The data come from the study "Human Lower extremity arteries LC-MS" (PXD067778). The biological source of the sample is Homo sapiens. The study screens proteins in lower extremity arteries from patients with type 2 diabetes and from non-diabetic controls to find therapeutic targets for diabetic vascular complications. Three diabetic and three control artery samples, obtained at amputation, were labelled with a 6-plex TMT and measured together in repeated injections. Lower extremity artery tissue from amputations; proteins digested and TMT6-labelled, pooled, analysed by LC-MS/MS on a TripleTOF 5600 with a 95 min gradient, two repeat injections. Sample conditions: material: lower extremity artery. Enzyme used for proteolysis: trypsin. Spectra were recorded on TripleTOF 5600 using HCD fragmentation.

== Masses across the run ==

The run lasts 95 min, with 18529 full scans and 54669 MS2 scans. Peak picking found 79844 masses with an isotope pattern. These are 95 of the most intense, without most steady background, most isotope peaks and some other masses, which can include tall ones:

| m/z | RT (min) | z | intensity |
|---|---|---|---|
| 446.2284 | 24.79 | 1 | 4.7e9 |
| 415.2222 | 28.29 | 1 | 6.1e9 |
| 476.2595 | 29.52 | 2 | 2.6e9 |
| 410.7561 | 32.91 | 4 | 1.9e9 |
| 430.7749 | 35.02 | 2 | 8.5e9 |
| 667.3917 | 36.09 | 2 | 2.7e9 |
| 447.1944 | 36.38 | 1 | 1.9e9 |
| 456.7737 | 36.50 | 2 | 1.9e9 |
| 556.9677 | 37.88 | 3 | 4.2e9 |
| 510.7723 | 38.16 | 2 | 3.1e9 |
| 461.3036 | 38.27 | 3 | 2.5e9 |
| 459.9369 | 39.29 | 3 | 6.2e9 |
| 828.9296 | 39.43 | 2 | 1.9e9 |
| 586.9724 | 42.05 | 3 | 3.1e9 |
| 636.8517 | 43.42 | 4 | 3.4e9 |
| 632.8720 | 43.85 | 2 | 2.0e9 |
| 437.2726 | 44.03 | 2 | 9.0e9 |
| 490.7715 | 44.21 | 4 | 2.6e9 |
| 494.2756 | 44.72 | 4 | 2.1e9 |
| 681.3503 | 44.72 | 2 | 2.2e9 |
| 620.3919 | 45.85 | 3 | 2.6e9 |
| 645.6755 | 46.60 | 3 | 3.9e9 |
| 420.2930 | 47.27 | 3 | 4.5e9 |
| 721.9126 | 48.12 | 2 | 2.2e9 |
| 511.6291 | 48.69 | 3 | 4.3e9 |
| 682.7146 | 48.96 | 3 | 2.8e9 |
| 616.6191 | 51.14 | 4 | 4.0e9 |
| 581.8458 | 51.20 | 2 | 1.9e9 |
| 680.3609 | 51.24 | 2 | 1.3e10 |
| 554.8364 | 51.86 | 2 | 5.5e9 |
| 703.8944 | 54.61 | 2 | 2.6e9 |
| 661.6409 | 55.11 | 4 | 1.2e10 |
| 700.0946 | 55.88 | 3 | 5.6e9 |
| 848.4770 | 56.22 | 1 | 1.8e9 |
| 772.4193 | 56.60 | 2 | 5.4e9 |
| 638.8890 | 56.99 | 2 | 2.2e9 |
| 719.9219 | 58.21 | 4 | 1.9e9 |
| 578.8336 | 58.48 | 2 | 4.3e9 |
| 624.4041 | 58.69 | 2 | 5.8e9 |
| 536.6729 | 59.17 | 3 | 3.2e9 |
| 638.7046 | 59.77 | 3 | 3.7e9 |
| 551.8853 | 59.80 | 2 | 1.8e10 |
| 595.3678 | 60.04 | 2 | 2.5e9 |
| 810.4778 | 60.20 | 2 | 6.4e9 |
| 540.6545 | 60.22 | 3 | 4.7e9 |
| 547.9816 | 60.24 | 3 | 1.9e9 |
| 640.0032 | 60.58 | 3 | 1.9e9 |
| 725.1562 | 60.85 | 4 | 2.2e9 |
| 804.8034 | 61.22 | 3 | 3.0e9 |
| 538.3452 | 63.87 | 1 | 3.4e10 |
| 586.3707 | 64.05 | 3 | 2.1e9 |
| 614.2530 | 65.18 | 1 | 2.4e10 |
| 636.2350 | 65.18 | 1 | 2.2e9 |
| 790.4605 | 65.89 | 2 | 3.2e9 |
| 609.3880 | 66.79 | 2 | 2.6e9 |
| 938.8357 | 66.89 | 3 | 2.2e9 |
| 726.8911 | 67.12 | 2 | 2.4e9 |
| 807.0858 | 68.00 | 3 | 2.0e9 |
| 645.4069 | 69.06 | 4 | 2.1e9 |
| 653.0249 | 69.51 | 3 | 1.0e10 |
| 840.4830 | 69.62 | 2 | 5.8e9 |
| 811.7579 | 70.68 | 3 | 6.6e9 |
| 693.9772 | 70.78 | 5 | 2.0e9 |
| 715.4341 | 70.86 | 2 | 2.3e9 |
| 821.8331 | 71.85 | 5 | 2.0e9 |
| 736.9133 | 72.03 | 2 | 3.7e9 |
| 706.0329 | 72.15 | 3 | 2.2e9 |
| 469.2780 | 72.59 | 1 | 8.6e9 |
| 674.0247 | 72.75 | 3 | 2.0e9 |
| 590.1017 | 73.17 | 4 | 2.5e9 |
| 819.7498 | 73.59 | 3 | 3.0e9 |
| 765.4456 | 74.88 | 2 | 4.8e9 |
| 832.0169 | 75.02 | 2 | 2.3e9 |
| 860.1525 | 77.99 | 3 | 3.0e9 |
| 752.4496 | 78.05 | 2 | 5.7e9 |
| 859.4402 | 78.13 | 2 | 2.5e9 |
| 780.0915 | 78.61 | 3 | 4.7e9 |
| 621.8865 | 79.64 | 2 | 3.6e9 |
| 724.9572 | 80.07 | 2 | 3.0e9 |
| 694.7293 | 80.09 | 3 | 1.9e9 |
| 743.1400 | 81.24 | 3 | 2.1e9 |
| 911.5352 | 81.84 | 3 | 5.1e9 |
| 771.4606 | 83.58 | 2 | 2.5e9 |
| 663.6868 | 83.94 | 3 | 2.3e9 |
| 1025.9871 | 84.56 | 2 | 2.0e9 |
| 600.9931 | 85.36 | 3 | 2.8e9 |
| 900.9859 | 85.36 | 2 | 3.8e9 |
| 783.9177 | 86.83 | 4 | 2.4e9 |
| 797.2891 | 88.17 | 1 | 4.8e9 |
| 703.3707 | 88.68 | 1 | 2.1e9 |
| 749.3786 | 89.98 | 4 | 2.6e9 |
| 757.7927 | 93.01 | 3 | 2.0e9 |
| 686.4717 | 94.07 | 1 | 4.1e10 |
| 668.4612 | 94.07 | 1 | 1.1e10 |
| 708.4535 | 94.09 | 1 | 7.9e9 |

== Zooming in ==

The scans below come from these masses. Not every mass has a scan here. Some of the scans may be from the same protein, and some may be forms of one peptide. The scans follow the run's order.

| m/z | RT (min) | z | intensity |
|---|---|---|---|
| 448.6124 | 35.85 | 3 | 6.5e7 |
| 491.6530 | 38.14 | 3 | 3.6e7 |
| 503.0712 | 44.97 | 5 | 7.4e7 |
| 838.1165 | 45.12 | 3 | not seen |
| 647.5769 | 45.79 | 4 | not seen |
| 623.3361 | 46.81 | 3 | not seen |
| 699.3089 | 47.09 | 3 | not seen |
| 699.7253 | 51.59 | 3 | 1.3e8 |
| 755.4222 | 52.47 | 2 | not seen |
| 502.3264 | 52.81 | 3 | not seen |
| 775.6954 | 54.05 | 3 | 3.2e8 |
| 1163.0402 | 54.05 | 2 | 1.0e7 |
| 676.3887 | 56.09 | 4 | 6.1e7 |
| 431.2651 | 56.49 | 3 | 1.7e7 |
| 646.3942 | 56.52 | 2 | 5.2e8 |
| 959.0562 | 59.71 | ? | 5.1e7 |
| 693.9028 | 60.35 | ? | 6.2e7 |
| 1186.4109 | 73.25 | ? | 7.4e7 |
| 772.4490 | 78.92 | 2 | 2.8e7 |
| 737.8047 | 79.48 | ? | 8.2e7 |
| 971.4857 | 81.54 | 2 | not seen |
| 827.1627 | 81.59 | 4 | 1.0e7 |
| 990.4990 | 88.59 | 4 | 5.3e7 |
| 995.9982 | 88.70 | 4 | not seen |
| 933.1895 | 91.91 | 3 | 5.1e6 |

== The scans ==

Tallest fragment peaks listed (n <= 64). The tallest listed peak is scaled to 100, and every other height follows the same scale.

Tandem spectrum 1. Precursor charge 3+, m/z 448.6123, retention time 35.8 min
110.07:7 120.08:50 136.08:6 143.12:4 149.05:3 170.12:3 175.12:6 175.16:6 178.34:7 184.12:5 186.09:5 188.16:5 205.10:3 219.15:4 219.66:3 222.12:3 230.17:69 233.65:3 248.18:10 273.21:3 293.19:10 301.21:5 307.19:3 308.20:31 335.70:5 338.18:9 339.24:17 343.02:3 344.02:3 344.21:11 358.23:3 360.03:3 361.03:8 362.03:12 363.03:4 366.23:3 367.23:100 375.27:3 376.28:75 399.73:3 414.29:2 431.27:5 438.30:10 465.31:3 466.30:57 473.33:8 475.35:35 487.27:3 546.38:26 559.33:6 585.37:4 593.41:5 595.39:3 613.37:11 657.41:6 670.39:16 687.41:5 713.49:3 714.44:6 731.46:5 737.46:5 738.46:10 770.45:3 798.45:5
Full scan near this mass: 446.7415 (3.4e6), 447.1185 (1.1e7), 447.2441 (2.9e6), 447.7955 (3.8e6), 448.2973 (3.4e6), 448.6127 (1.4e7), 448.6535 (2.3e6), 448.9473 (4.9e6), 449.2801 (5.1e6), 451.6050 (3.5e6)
Leading candidate: (tmt)-HVFGQAVK(tmt)
Conf.: confident
Marked peaks:
376.28: y1
475.35: y2
546.38: y3
731.46: y5
366.23: y5^2+
367.23: b1
184.12: b1^2+
466.30: b2
233.65: b2^2+
613.37: b3
307.19: b3^2+
670.39: b4
335.70: b4^2+
798.45: b5
399.73: b5^2+
657.41: y4-NH3
714.44: y5-NH3
339.24: a1
438.30: a2
585.37: a3
770.45: a5
186.09: internal GQ
205.10: internal FG
110.07: immonium H
120.08: immonium F
230.17: tag ion

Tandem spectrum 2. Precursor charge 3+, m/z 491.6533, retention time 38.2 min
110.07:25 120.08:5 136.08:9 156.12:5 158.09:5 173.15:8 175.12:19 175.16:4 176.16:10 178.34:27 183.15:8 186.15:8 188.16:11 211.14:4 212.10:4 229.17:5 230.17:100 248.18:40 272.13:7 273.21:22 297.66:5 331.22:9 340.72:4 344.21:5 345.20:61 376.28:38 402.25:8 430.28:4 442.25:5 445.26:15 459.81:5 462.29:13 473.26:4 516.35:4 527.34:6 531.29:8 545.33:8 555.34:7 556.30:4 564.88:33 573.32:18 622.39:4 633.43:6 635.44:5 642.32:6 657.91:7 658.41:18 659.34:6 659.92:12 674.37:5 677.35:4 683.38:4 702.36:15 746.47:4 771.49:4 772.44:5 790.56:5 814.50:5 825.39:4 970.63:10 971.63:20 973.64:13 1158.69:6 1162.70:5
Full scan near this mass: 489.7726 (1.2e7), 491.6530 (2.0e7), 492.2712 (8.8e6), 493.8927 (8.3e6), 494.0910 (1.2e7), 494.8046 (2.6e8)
Leading candidate: (tmt)-DPLQGK(tmt)K(tmt)
Conf.: confident
Marked peaks:
376.28: y1
790.56: y3
459.81: y4^2+
516.35: y5^2+
564.88: y6^2+
345.20: b1
442.25: b2
555.34: b3
527.34: a3
230.17: tag ion

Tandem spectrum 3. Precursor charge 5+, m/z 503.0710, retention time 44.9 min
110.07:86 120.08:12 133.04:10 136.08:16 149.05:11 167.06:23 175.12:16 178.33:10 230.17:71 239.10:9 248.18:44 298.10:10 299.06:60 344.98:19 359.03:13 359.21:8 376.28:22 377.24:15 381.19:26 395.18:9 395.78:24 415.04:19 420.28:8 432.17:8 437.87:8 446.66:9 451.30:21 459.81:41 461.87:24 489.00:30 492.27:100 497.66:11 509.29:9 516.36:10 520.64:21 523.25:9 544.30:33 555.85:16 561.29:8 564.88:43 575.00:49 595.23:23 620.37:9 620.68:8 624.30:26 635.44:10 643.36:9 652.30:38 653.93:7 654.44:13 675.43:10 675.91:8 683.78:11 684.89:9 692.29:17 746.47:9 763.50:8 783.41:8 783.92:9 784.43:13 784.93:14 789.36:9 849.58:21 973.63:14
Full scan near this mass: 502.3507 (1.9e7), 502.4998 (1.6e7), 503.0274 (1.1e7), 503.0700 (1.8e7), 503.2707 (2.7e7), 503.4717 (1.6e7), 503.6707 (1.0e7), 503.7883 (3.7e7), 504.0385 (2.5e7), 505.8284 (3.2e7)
Against scan 2, this peptide measures about 1038.38 Da heavier. Shared peaks include scan 2's y1, y4^2+, y5^2+ and y6^2+.
Leading candidate: (tmt)-FDC(cam)HYC(cam)RDPLQGK(tmt)K(tmt)
Conf.: confident
Marked peaks:
376.28: y1
395.78: y3^2+
459.81: y4^2+
516.36: y5^2+
564.88: y6^2+
520.64: y9^3+
575.00: y10^3+
620.68: y11^3+
377.24: b1
492.27: b2
652.30: b3
789.36: b4
395.18: b4^2+
692.29: b8^2+
461.87: b8^3+
451.30: y4-NH3^2+
683.78: b8-NH3^2+
624.30: a3
298.10: internal C(cam)H
432.17: internal C(cam)RD
595.23: internal YC(cam)RD
110.07: immonium H
120.08: immonium F
133.04: immonium C(cam)
136.08: immonium Y
230.17: tag ion

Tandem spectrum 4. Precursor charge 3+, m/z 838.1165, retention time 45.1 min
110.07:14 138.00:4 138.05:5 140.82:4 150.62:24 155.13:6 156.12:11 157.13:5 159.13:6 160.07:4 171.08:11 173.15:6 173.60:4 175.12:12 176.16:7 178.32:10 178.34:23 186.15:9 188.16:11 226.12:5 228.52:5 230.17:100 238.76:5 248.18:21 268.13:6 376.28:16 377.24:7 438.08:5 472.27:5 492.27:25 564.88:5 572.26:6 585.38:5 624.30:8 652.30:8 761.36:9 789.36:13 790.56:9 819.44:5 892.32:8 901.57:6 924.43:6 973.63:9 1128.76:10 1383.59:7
Leading candidate: (tmt)-FDC(cam)HYC(cam)RDPLQGK(tmt)K(tmt) picked at isotope +1
Conf.: confident
Marked peaks:
376.28: y1
790.56: y3
1128.76: y6
564.88: y6^2+
377.24: b1
492.27: b2
652.30: b3
789.36: b4
1383.59: b8
624.30: a3
761.36: a4
110.07: immonium H
230.17: tag ion

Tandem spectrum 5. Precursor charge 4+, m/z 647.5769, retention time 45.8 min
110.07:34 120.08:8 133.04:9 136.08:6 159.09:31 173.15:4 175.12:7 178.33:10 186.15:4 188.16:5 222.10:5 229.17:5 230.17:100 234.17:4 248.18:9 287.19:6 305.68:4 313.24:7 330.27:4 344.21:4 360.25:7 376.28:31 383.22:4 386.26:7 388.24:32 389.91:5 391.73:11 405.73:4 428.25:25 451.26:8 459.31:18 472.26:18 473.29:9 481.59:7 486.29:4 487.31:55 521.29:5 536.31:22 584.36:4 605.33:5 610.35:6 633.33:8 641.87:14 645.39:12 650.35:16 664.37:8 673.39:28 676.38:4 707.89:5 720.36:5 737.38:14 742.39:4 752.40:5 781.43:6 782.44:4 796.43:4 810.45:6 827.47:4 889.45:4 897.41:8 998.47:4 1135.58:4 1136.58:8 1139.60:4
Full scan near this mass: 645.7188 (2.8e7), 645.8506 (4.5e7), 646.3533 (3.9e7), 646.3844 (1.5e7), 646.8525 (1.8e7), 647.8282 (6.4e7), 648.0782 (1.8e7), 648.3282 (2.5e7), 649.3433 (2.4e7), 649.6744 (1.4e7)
Leading candidate: (tmt)-GTVWHK(tmt)DC(cam)FTC(cam)SNC(cam)K(tmt)
Conf.: confident
Marked peaks:
376.28: y1
536.31: y2
650.35: y3
737.38: y4
897.41: y5
998.47: y6
287.19: b1
388.24: b2
487.31: b3
673.39: b4
810.45: b5
405.73: b5^2+
584.36: b6^2+
389.91: b6^3+
641.87: b7^2+
428.25: b7^3+
481.59: b8^3+
633.33: y3-NH3
720.36: y4-NH3
360.25: a2
459.31: a3
645.39: a4
473.29: internal K(tmt)D
610.35: internal HK(tmt)D
796.43: internal WHK(tmt)D
110.07: immonium H
120.08: immonium F
133.04: immonium C(cam)
159.09: immonium W
230.17: tag ion

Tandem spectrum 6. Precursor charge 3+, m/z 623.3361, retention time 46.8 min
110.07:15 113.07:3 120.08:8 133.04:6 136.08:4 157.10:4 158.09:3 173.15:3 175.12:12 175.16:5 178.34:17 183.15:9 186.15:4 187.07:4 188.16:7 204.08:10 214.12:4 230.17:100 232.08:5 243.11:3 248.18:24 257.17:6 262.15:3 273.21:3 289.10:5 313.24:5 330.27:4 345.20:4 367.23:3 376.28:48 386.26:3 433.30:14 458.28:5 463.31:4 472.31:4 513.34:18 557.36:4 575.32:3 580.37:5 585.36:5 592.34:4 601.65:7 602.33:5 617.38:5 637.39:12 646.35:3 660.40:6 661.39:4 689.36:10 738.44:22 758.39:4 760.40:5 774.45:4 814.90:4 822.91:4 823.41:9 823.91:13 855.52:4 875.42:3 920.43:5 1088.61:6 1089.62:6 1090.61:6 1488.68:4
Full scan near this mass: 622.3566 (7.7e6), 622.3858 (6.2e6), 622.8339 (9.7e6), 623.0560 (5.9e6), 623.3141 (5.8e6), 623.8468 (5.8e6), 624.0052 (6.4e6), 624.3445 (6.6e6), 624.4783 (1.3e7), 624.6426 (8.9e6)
Leading candidate: C(cam)AGC(cam)K(tmt)NPITGFGK(tmt)
Conf.: confident
Marked peaks:
376.28: y1
433.30: y2
580.37: y3
637.39: y4
738.44: y5
232.08: b2
289.10: b3
920.43: b6
133.04: a1
204.08: a2
575.32: internal GC(cam)K(tmt)
646.35: internal AGC(cam)K(tmt)
689.36: internal GC(cam)K(tmt)N
120.08: immonium F
230.17: tag ion

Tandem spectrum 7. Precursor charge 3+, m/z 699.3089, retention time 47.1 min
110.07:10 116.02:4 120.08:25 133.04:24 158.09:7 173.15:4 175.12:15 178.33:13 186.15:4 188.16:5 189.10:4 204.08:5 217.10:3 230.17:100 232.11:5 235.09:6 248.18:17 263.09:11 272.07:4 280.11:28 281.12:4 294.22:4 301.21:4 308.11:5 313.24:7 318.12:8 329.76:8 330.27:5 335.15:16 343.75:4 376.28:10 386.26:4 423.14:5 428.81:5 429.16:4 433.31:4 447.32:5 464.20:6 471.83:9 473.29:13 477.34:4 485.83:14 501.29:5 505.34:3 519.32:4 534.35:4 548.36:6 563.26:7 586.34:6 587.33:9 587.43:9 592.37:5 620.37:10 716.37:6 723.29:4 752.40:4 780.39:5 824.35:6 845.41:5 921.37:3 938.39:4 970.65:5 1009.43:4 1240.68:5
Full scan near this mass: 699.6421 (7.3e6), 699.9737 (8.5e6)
Leading candidate: C(cam)FDK(tmt)FC(cam)ANTC(cam)VEC(cam)R
Conf.: confident
Marked peaks:
175.12: y1
335.15: y2
464.20: y3
563.26: y4
723.29: y5
824.35: y6
938.39: y7
1009.43: y8
308.11: b2
423.14: b3
780.39: b4
158.09: y1-NH3
318.12: y2-NH3
133.04: a1
280.11: a2
752.40: a4
620.37: internal FDK(tmt)
120.08: immonium F
230.17: tag ion

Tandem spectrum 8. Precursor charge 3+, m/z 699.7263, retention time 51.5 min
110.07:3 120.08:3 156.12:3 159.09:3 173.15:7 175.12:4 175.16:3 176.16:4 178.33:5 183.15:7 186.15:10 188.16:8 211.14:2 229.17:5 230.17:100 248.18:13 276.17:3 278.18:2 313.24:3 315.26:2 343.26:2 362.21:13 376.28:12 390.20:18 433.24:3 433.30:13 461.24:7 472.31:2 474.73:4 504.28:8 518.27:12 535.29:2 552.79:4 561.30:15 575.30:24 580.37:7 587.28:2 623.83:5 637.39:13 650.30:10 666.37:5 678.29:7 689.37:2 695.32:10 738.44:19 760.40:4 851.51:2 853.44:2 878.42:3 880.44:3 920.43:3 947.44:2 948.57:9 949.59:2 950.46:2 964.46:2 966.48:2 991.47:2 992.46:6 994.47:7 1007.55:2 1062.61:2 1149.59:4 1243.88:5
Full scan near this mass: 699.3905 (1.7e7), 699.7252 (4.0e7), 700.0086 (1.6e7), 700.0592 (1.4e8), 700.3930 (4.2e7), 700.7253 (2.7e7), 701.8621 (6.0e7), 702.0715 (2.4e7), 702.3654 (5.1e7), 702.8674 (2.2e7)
Compared with scan 6, this peptide measures about 229.17 Da heavier. The peaks in common include that scan's y1, y2, y3, y4 and y5. Moved by the same mass: that scan's b2 to 461.24, b6 to 1149.59.
Leading candidate: (tmt)-C(cam)AGC(cam)K(tmt)NPITGFGK(tmt)
Conf.: confident
Marked peaks:
376.28: y1
433.30: y2
580.37: y3
637.39: y4
738.44: y5
851.51: y6
948.57: y7
1062.61: y8
390.20: b1
461.24: b2
678.29: b4
1149.59: b6
575.30: b6^2+
623.83: b7^2+
362.21: a1
433.24: a2
650.30: a4
689.37: internal GC(cam)K(tmt)N
120.08: immonium F
230.17: tag ion

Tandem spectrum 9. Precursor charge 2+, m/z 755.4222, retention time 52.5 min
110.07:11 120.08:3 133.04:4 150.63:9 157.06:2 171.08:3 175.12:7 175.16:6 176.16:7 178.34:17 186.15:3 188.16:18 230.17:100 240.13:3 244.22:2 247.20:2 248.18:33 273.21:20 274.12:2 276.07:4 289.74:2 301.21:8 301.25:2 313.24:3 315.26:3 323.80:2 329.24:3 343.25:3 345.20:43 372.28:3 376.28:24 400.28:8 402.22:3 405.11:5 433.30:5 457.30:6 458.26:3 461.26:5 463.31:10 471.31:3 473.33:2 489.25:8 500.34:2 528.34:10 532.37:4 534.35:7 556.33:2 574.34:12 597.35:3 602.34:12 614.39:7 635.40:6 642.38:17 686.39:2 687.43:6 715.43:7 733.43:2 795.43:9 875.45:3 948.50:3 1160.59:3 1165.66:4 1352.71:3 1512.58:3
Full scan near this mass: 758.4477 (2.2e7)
Leading candidate: (tmt)-N(deam)GSLIC(cam)TASK(tmt)
Conf.: confident
Marked peaks:
376.28: y1
463.31: y2
534.35: y3
635.40: y4
795.43: y5
1165.66: y9
345.20: b1
402.22: b2
489.25: b3
602.34: b4
715.43: b5
875.45: b6
461.26: a3
574.34: a4
687.43: a5
133.04: immonium C(cam)
230.17: tag ion

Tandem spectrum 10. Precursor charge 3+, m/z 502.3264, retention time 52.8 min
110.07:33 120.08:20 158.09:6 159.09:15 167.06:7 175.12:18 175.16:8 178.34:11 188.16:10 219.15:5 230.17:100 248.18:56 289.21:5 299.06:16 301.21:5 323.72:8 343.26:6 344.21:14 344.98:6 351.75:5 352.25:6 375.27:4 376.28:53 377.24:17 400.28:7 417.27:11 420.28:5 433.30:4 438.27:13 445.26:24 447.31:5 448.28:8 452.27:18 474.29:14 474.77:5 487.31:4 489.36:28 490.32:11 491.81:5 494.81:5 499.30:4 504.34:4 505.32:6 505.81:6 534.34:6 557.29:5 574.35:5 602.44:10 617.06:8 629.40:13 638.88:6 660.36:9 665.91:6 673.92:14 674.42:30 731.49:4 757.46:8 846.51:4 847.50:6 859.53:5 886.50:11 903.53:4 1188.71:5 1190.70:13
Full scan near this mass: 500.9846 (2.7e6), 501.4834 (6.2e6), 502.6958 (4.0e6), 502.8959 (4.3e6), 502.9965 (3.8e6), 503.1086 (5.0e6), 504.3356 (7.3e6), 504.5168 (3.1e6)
Leading candidate: (tmt)-FIRQEIIK(tmt)
Conf.: confident
Marked peaks:
376.28: y1
489.36: y2
602.44: y3
731.49: y4
377.24: b1
490.32: b2
323.72: b3^2+
903.53: b5
452.27: b5^2+
629.40: b3-NH3
757.46: b4-NH3
886.50: b5-NH3
120.08: immonium F
230.17: tag ion

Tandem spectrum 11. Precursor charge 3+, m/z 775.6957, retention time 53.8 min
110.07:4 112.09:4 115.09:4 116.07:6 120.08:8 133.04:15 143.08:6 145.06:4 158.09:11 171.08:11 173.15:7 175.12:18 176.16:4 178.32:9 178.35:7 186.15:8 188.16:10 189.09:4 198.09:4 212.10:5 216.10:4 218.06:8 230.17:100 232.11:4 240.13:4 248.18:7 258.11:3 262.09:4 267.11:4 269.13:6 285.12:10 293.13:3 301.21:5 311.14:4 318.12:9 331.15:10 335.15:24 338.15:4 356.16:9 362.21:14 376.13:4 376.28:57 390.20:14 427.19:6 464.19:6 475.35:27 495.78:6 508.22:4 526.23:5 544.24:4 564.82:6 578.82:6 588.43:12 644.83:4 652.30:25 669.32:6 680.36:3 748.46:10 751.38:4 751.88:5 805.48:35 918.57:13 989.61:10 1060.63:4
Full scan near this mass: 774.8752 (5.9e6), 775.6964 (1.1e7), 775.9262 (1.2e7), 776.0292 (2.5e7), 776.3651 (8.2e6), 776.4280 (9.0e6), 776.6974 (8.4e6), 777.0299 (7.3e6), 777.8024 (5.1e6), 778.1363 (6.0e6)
Compared with scan 7, this peptide measures about 229.16 Da heavier. The peaks in common include scan 7's y1, y2 and y3. Shifted by that mass: that scan's b3 to 652.30.
Leading candidate: (tmt)-C(cam)FDK(tmt)FC(cam)ANTC(cam)VEC(cam)R
Conf.: confident
Marked peaks:
175.12: y1
335.15: y2
464.19: y3
390.20: b1
652.30: b3
578.82: b5^2+
751.38: b8^2+
158.09: y1-NH3
318.12: y2-NH3
362.21: a1
376.13: internal NTC(cam)
112.09: immonium R-NH3
120.08: immonium F
133.04: immonium C(cam)
230.17: tag ion
751.88: b8^2+ iso1

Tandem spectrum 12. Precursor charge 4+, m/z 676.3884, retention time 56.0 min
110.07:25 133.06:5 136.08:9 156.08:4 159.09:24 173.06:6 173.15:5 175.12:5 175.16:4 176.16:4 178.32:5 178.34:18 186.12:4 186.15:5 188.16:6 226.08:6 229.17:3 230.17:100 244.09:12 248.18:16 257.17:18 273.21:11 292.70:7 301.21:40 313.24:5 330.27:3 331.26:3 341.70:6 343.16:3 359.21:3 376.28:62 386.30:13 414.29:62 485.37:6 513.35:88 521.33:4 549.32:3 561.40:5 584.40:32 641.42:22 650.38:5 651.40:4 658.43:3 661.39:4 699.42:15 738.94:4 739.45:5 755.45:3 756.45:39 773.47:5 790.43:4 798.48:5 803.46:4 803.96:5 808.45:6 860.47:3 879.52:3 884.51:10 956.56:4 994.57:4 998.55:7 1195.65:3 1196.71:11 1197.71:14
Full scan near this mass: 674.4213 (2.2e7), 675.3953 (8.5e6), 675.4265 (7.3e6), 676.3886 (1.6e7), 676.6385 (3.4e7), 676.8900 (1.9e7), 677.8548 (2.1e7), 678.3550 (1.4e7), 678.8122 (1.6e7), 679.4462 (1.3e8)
Leading candidate: (tmt)-AIVAGDQNVEYK(tmt)GTVWHK(tmt)
Conf.: confident
Marked peaks:
376.28: y1
257.17: y2^2+
699.42: y3
798.48: y4
956.56: y6
738.94: y8^2+
803.46: y9^2+
301.21: b1
414.29: b2
584.40: b4
641.42: b5
756.45: b6
884.51: b7
998.55: b8
341.70: y3-NH3^2+
273.21: a1
386.30: a2
485.37: a3
173.06: internal GD
244.09: internal DQ
343.16: internal NVE
521.33: internal YK(tmt)
650.38: internal EYK(tmt)
110.07: immonium H
136.08: immonium Y
159.09: immonium W
230.17: tag ion
739.45: y8^2+ iso1
803.96: y9^2+ iso1

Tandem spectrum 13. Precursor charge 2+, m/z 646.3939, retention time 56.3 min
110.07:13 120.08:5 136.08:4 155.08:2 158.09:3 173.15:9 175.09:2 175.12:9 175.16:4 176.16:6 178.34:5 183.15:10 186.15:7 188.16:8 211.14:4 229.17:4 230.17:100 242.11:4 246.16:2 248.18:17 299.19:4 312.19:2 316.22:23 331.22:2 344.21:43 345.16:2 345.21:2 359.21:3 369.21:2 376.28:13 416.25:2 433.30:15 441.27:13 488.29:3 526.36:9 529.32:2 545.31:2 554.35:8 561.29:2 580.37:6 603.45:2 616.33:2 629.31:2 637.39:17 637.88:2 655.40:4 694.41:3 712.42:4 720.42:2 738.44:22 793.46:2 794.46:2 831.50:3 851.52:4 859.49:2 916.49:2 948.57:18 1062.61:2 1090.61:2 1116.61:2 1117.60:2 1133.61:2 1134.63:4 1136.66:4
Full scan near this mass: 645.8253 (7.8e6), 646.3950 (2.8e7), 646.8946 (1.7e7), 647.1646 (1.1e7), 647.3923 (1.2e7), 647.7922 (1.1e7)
Compared with scan 6, the neutral mass is about 576.21 Da lighter. Recurring here: that scan's y1, y2, y3, y4 and y5. Shifted by that mass: scan 6's b6 to 344.21 (b1 here).
Leading candidate: (tmt)-NPITGFGK(tmt)
Conf.: confident
Marked peaks:
376.28: y1
433.30: y2
580.37: y3
637.39: y4
738.44: y5
851.52: y6
948.57: y7
344.21: b1
441.27: b2
554.35: b3
655.40: b4
712.42: b5
859.49: b6
720.42: y5-H2O
694.41: b5-H2O
316.22: a1
526.36: a3
831.50: a6
637.88: precursor-NH3^2+
183.15: internal PI-CO
211.14: internal PI
312.19: internal PIT
369.21: internal PITG
120.08: immonium F
230.17: tag ion

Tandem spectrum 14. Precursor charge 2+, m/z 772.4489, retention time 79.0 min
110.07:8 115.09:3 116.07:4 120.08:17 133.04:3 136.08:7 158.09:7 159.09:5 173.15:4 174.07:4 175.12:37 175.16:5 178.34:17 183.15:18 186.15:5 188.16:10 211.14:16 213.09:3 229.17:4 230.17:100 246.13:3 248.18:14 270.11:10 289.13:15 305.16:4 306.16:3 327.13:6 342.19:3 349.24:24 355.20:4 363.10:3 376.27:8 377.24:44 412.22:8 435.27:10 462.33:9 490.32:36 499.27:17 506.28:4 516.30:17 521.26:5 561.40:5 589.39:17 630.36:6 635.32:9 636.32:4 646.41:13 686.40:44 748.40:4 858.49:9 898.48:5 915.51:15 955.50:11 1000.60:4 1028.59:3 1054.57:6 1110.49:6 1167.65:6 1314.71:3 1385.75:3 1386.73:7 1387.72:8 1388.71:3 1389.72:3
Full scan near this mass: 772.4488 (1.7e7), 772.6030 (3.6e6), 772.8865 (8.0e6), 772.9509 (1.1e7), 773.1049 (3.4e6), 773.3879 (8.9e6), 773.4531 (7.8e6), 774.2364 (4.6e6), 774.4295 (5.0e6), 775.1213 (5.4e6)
Leading candidate: (tmt)-FLVGPDGIPIMR
Conf.: confident
Marked peaks:
175.12: y1
306.16: y2
516.30: y4
686.40: y6
898.48: y8
955.50: y9
1054.57: y10
1167.65: y11
377.24: b1
490.32: b2
589.39: b3
646.41: b4
858.49: b6
915.51: b7
1028.59: b8
158.09: y1-NH3
289.13: y2-NH3
499.27: y4-NH3
349.24: a1
462.33: a2
561.40: a3
1000.60: a8
183.15: internal IP-CO
211.14: internal IP
213.09: internal PD
270.11: internal GPD
327.13: internal GPDG
342.19: internal PIM
120.08: immonium F
230.17: tag ion

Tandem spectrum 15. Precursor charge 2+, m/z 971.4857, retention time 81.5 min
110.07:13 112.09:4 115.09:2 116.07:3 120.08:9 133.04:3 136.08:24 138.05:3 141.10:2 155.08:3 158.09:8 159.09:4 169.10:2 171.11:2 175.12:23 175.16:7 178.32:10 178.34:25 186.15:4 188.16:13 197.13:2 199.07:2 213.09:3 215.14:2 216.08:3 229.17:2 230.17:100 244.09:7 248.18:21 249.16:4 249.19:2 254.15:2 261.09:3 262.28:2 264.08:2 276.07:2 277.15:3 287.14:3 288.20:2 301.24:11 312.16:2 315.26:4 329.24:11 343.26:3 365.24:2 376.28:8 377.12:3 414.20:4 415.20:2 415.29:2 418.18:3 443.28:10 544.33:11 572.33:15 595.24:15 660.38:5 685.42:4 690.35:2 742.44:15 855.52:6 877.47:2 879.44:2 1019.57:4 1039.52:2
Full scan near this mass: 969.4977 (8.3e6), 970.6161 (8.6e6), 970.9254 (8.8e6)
Leading candidate: (tmt)-VNEIGIYLTDC(cam)MER
Conf.: confident
Marked peaks:
175.12: y1
595.24: y4
329.24: b1
443.28: b2
572.33: b3
685.42: b4
742.44: b5
855.52: b6
158.09: y1-NH3
287.14: y2-NH3
418.18: y3-NH3
301.24: a1
415.29: a2
544.33: a3
377.12: internal TDC(cam)
414.20: internal NEIG
112.09: immonium R-NH3
133.04: immonium C(cam)
136.08: immonium Y
230.17: tag ion

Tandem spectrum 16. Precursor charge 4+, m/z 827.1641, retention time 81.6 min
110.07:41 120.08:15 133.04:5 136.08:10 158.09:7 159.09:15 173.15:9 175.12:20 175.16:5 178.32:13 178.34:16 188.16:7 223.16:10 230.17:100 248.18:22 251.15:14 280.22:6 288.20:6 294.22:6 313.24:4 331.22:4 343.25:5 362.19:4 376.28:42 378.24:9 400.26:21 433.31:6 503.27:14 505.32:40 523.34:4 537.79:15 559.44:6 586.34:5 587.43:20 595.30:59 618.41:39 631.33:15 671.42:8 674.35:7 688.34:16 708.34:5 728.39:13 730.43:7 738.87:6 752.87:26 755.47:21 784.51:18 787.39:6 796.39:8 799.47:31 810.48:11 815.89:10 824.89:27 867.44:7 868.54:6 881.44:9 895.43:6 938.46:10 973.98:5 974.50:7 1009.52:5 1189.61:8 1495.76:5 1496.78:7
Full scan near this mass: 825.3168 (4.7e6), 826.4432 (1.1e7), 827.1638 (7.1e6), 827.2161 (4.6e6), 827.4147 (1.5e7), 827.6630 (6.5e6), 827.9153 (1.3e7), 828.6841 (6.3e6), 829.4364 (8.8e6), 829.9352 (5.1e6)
Leading candidate: (tmt)-K(tmt)PDC(cam)DDWESGLNAMEC(cam)ALHLEK(tmt)
Conf.: confident
Marked peaks:
376.28: y1
505.32: y2
618.41: y3
755.47: y4
378.24: y4^2+
868.54: y5
587.43: b1
294.22: b1^2+
400.26: b3^2+
537.79: b5^2+
1189.61: b6
595.30: b6^2+
688.34: b7^2+
752.87: b8^2+
796.39: b9^2+
824.89: b10^2+
881.44: b11^2+
938.46: b12^2+
973.98: b13^2+
815.89: b10-H2O^2+
559.44: a1
223.16: internal LH-CO
251.15: internal LH
110.07: immonium H
133.04: immonium C(cam)
159.09: immonium W
230.17: tag ion

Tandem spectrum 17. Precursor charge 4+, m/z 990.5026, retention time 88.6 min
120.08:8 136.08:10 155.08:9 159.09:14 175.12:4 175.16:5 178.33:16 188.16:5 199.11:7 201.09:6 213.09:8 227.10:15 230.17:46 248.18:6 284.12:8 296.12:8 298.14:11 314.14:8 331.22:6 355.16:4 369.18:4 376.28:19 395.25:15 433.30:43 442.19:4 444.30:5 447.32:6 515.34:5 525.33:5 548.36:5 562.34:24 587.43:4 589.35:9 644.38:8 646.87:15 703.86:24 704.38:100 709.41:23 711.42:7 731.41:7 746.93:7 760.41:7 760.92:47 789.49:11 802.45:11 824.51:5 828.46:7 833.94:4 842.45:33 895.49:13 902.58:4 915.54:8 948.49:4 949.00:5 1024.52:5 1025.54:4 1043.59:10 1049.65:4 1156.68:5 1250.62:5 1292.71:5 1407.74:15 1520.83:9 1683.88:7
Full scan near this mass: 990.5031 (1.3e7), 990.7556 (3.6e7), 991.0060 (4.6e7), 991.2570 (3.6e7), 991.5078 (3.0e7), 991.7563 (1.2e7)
Leading candidate: (tmt)-K(tmt)SDLFQDDLYPDTAGPEAALEAEEWFEGK(tmt)
Conf.: confident
Marked peaks:
376.28: y1
433.30: y2
562.34: y3
709.41: y4
895.49: y5
1024.52: y6
587.43: b1
789.49: b3
395.25: b3^2+
902.58: b4
1049.65: b5
525.33: b5^2+
589.35: b6^2+
1292.71: b7
646.87: b7^2+
1407.74: b8
704.38: b8^2+
1520.83: b9
760.92: b9^2+
1683.88: b10
842.45: b10^2+
948.49: b12^2+
833.94: b10-NH3^2+
1025.54: b14-H2O^2+
155.08: internal GP
199.11: internal PE-CO
201.09: internal EA
213.09: internal PD
227.10: internal PE
284.12: internal GPE
296.12: internal PDT-H2O
298.14: internal PEA
314.14: internal PDT
355.16: internal AGPE
369.18: internal PEAA
442.19: internal PDTAG
120.08: immonium F
136.08: immonium Y
159.09: immonium W
230.17: tag ion
949.00: b12^2+ iso1

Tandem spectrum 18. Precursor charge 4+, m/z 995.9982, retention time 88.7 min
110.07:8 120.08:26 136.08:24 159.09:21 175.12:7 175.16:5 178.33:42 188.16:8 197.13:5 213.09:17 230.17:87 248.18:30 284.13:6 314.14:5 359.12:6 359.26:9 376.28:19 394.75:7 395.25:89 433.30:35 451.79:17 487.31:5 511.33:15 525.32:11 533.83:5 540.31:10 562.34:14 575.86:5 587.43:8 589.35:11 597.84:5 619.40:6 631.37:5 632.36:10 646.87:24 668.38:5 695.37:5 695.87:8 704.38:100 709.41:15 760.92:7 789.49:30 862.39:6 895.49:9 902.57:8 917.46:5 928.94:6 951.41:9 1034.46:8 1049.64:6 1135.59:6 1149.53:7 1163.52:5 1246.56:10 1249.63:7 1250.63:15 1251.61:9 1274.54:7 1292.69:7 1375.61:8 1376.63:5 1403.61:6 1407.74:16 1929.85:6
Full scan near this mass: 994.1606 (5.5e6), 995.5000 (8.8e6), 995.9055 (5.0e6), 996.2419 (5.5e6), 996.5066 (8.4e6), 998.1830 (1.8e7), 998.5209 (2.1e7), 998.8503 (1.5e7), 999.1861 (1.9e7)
Relative to scan 17, this peptide measures about 21.98 Da heavier. Recurring here: that scan's b8, b8^2+, b9^2+, y1, y2, y3, y4 and y5.
Leading candidate: (tmt)-K(tmt)SDLFQDDLYPDTAGPEAALEAEEWFEGK(tmt) + a sodium ion in place of a proton (+21.982 Da) (site open)
Conf.: fairly confident
Marked peaks:
376.28: y1
433.30: y2
562.34: y3
709.41: y4
895.49: y5
928.94: y14^2+
1149.53: y19^2+
587.43: b1
789.49: b3
395.25: b3^2+
902.57: b4
451.79: b4^2+
1049.64: b5
525.32: b5^2+
589.35: b6^2+
646.87: b7^2+
1407.74: b8
704.38: b8^2+
760.92: b9^2+
695.37: b8-H2O^2+
695.87: b8-NH3^2+
213.09: internal PD
284.13: internal GPE
314.14: internal PDT
359.12: internal QDD
120.08: immonium F
136.08: immonium Y
159.09: immonium W
230.17: tag ion

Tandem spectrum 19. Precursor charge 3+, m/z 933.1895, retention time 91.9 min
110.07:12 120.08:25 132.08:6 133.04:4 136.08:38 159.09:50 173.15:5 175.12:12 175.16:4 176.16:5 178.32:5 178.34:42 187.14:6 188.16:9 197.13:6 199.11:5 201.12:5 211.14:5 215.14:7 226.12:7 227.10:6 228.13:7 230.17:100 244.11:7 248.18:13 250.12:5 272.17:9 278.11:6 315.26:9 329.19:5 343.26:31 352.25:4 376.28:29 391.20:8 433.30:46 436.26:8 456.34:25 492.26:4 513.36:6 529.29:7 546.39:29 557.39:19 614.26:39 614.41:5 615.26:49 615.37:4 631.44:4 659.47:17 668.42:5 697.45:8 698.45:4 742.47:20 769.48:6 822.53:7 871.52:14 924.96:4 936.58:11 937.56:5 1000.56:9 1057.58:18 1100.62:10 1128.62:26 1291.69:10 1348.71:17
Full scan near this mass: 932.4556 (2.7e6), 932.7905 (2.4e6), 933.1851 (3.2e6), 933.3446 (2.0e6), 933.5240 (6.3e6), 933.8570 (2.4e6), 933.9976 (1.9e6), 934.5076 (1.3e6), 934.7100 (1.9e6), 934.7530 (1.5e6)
Leading candidate: (tmt)-IITGQEEGAYGWITINYLLGK(tmt)
Conf.: confident
Marked peaks:
376.28: y1
433.30: y2
546.39: y3
659.47: y4
822.53: y5
936.58: y6
343.26: b1
456.34: b2
557.39: b3
614.41: b4
742.47: b5
871.52: b6
1000.56: b7
1057.58: b8
1128.62: b9
1291.69: b10
1348.71: b11
315.26: a1
1100.62: a9
187.14: internal IT-CO
197.13: internal IT-H2O
215.14: internal IT
228.13: internal IN
244.11: internal GW
250.12: internal NY-CO
278.11: internal NY
329.19: internal TIN
391.20: internal INY
136.08: immonium Y
159.09: immonium W
230.17: tag ion

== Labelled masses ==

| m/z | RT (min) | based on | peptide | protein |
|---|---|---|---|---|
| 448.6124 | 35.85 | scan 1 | (tmt)-HVFGQAVK(tmt) | CORO1C |
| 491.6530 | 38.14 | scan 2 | (tmt)-DPLQGK(tmt)K(tmt) | FHL1 (or a close relative) |
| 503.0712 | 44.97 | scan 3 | (tmt)-FDC(cam)HYC(cam)RDPLQGK(tmt)K(tmt) | FHL1 (or a close relative) |
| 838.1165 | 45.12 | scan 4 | (tmt)-FDC(cam)HYC(cam)RDPLQGK(tmt)K(tmt) picked at isotope +1 | FHL1 (or a close relative) |
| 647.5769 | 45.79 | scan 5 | (tmt)-GTVWHK(tmt)DC(cam)FTC(cam)SNC(cam)K(tmt) | FHL1 (or a close relative) |
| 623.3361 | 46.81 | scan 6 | C(cam)AGC(cam)K(tmt)NPITGFGK(tmt) | FHL1 (or a close relative) |
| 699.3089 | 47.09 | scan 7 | C(cam)FDK(tmt)FC(cam)ANTC(cam)VEC(cam)R | FHL1 (or a close relative) |
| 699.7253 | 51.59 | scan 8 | (tmt)-C(cam)AGC(cam)K(tmt)NPITGFGK(tmt) | FHL1 (or a close relative) |
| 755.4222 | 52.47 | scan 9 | (tmt)-N(deam)GSLIC(cam)TASK(tmt) | CORO1C |
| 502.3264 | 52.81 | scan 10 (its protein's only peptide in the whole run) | (tmt)-FIRQEIIK(tmt) | COL16A1 (rests on one peptide) |
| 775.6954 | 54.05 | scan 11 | (tmt)-C(cam)FDK(tmt)FC(cam)ANTC(cam)VEC(cam)R | FHL1 (or a close relative) |
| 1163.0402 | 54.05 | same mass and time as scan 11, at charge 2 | (tmt)-C(cam)FDK(tmt)FC(cam)ANTC(cam)VEC(cam)R | FHL1 (or a close relative) |
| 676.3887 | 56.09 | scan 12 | (tmt)-AIVAGDQNVEYK(tmt)GTVWHK(tmt) | FHL1 (or a close relative) |
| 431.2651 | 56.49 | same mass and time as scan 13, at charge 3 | (tmt)-NPITGFGK(tmt) | FHL1 (or a close relative) |
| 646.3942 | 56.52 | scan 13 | (tmt)-NPITGFGK(tmt) | FHL1 (or a close relative) |
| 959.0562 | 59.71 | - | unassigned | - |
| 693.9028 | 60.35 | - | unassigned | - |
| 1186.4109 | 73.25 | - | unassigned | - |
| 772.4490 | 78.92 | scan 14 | (tmt)-FLVGPDGIPIMR | GPX3 |
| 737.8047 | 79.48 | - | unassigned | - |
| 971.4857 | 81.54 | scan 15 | (tmt)-VNEIGIYLTDC(cam)MER | ENTPD1 |
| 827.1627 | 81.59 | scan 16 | (tmt)-K(tmt)PDC(cam)DDWESGLNAMEC(cam)ALHLEK(tmt) | FTH1 |
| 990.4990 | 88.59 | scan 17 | (tmt)-K(tmt)SDLFQDDLYPDTAGPEAALEAEEWFEGK(tmt) | CORO1C |
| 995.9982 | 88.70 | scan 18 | (tmt)-K(tmt)SDLFQDDLYPDTAGPEAALEAEEWFEGK(tmt) with a sodium ion in place of a proton (+21.982 Da); the site is not settled | CORO1C |
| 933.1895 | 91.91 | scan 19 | (tmt)-IITGQEEGAYGWITINYLLGK(tmt) | ENTPD1 |

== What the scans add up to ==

- Scans 1, 9, 17 and 18: 3 peptides of Coronin-1C (CORO1C, Q9ULV4). These scans cover residues 12-19, 185-194 and 353-381 of its 474 residues.
- Scans 2, 3, 4, 5, 6, 7, 8, 11, 12 and 13: 7 peptides of Isoform 5 of Four and a half LIM domains protein 1 (FHL1, Q13642-5). These scans cover residues 21-34, 47-60, 123-149 and 237-249 of its 296 residues. Each could also come from a close relative.
- Scans 15 and 19: 2 peptides of Ectonucleoside triphosphate diphosphohydrolase 1 (ENTPD1, P49961). These scans cover residues 98-111 and 168-188 of its 510 residues.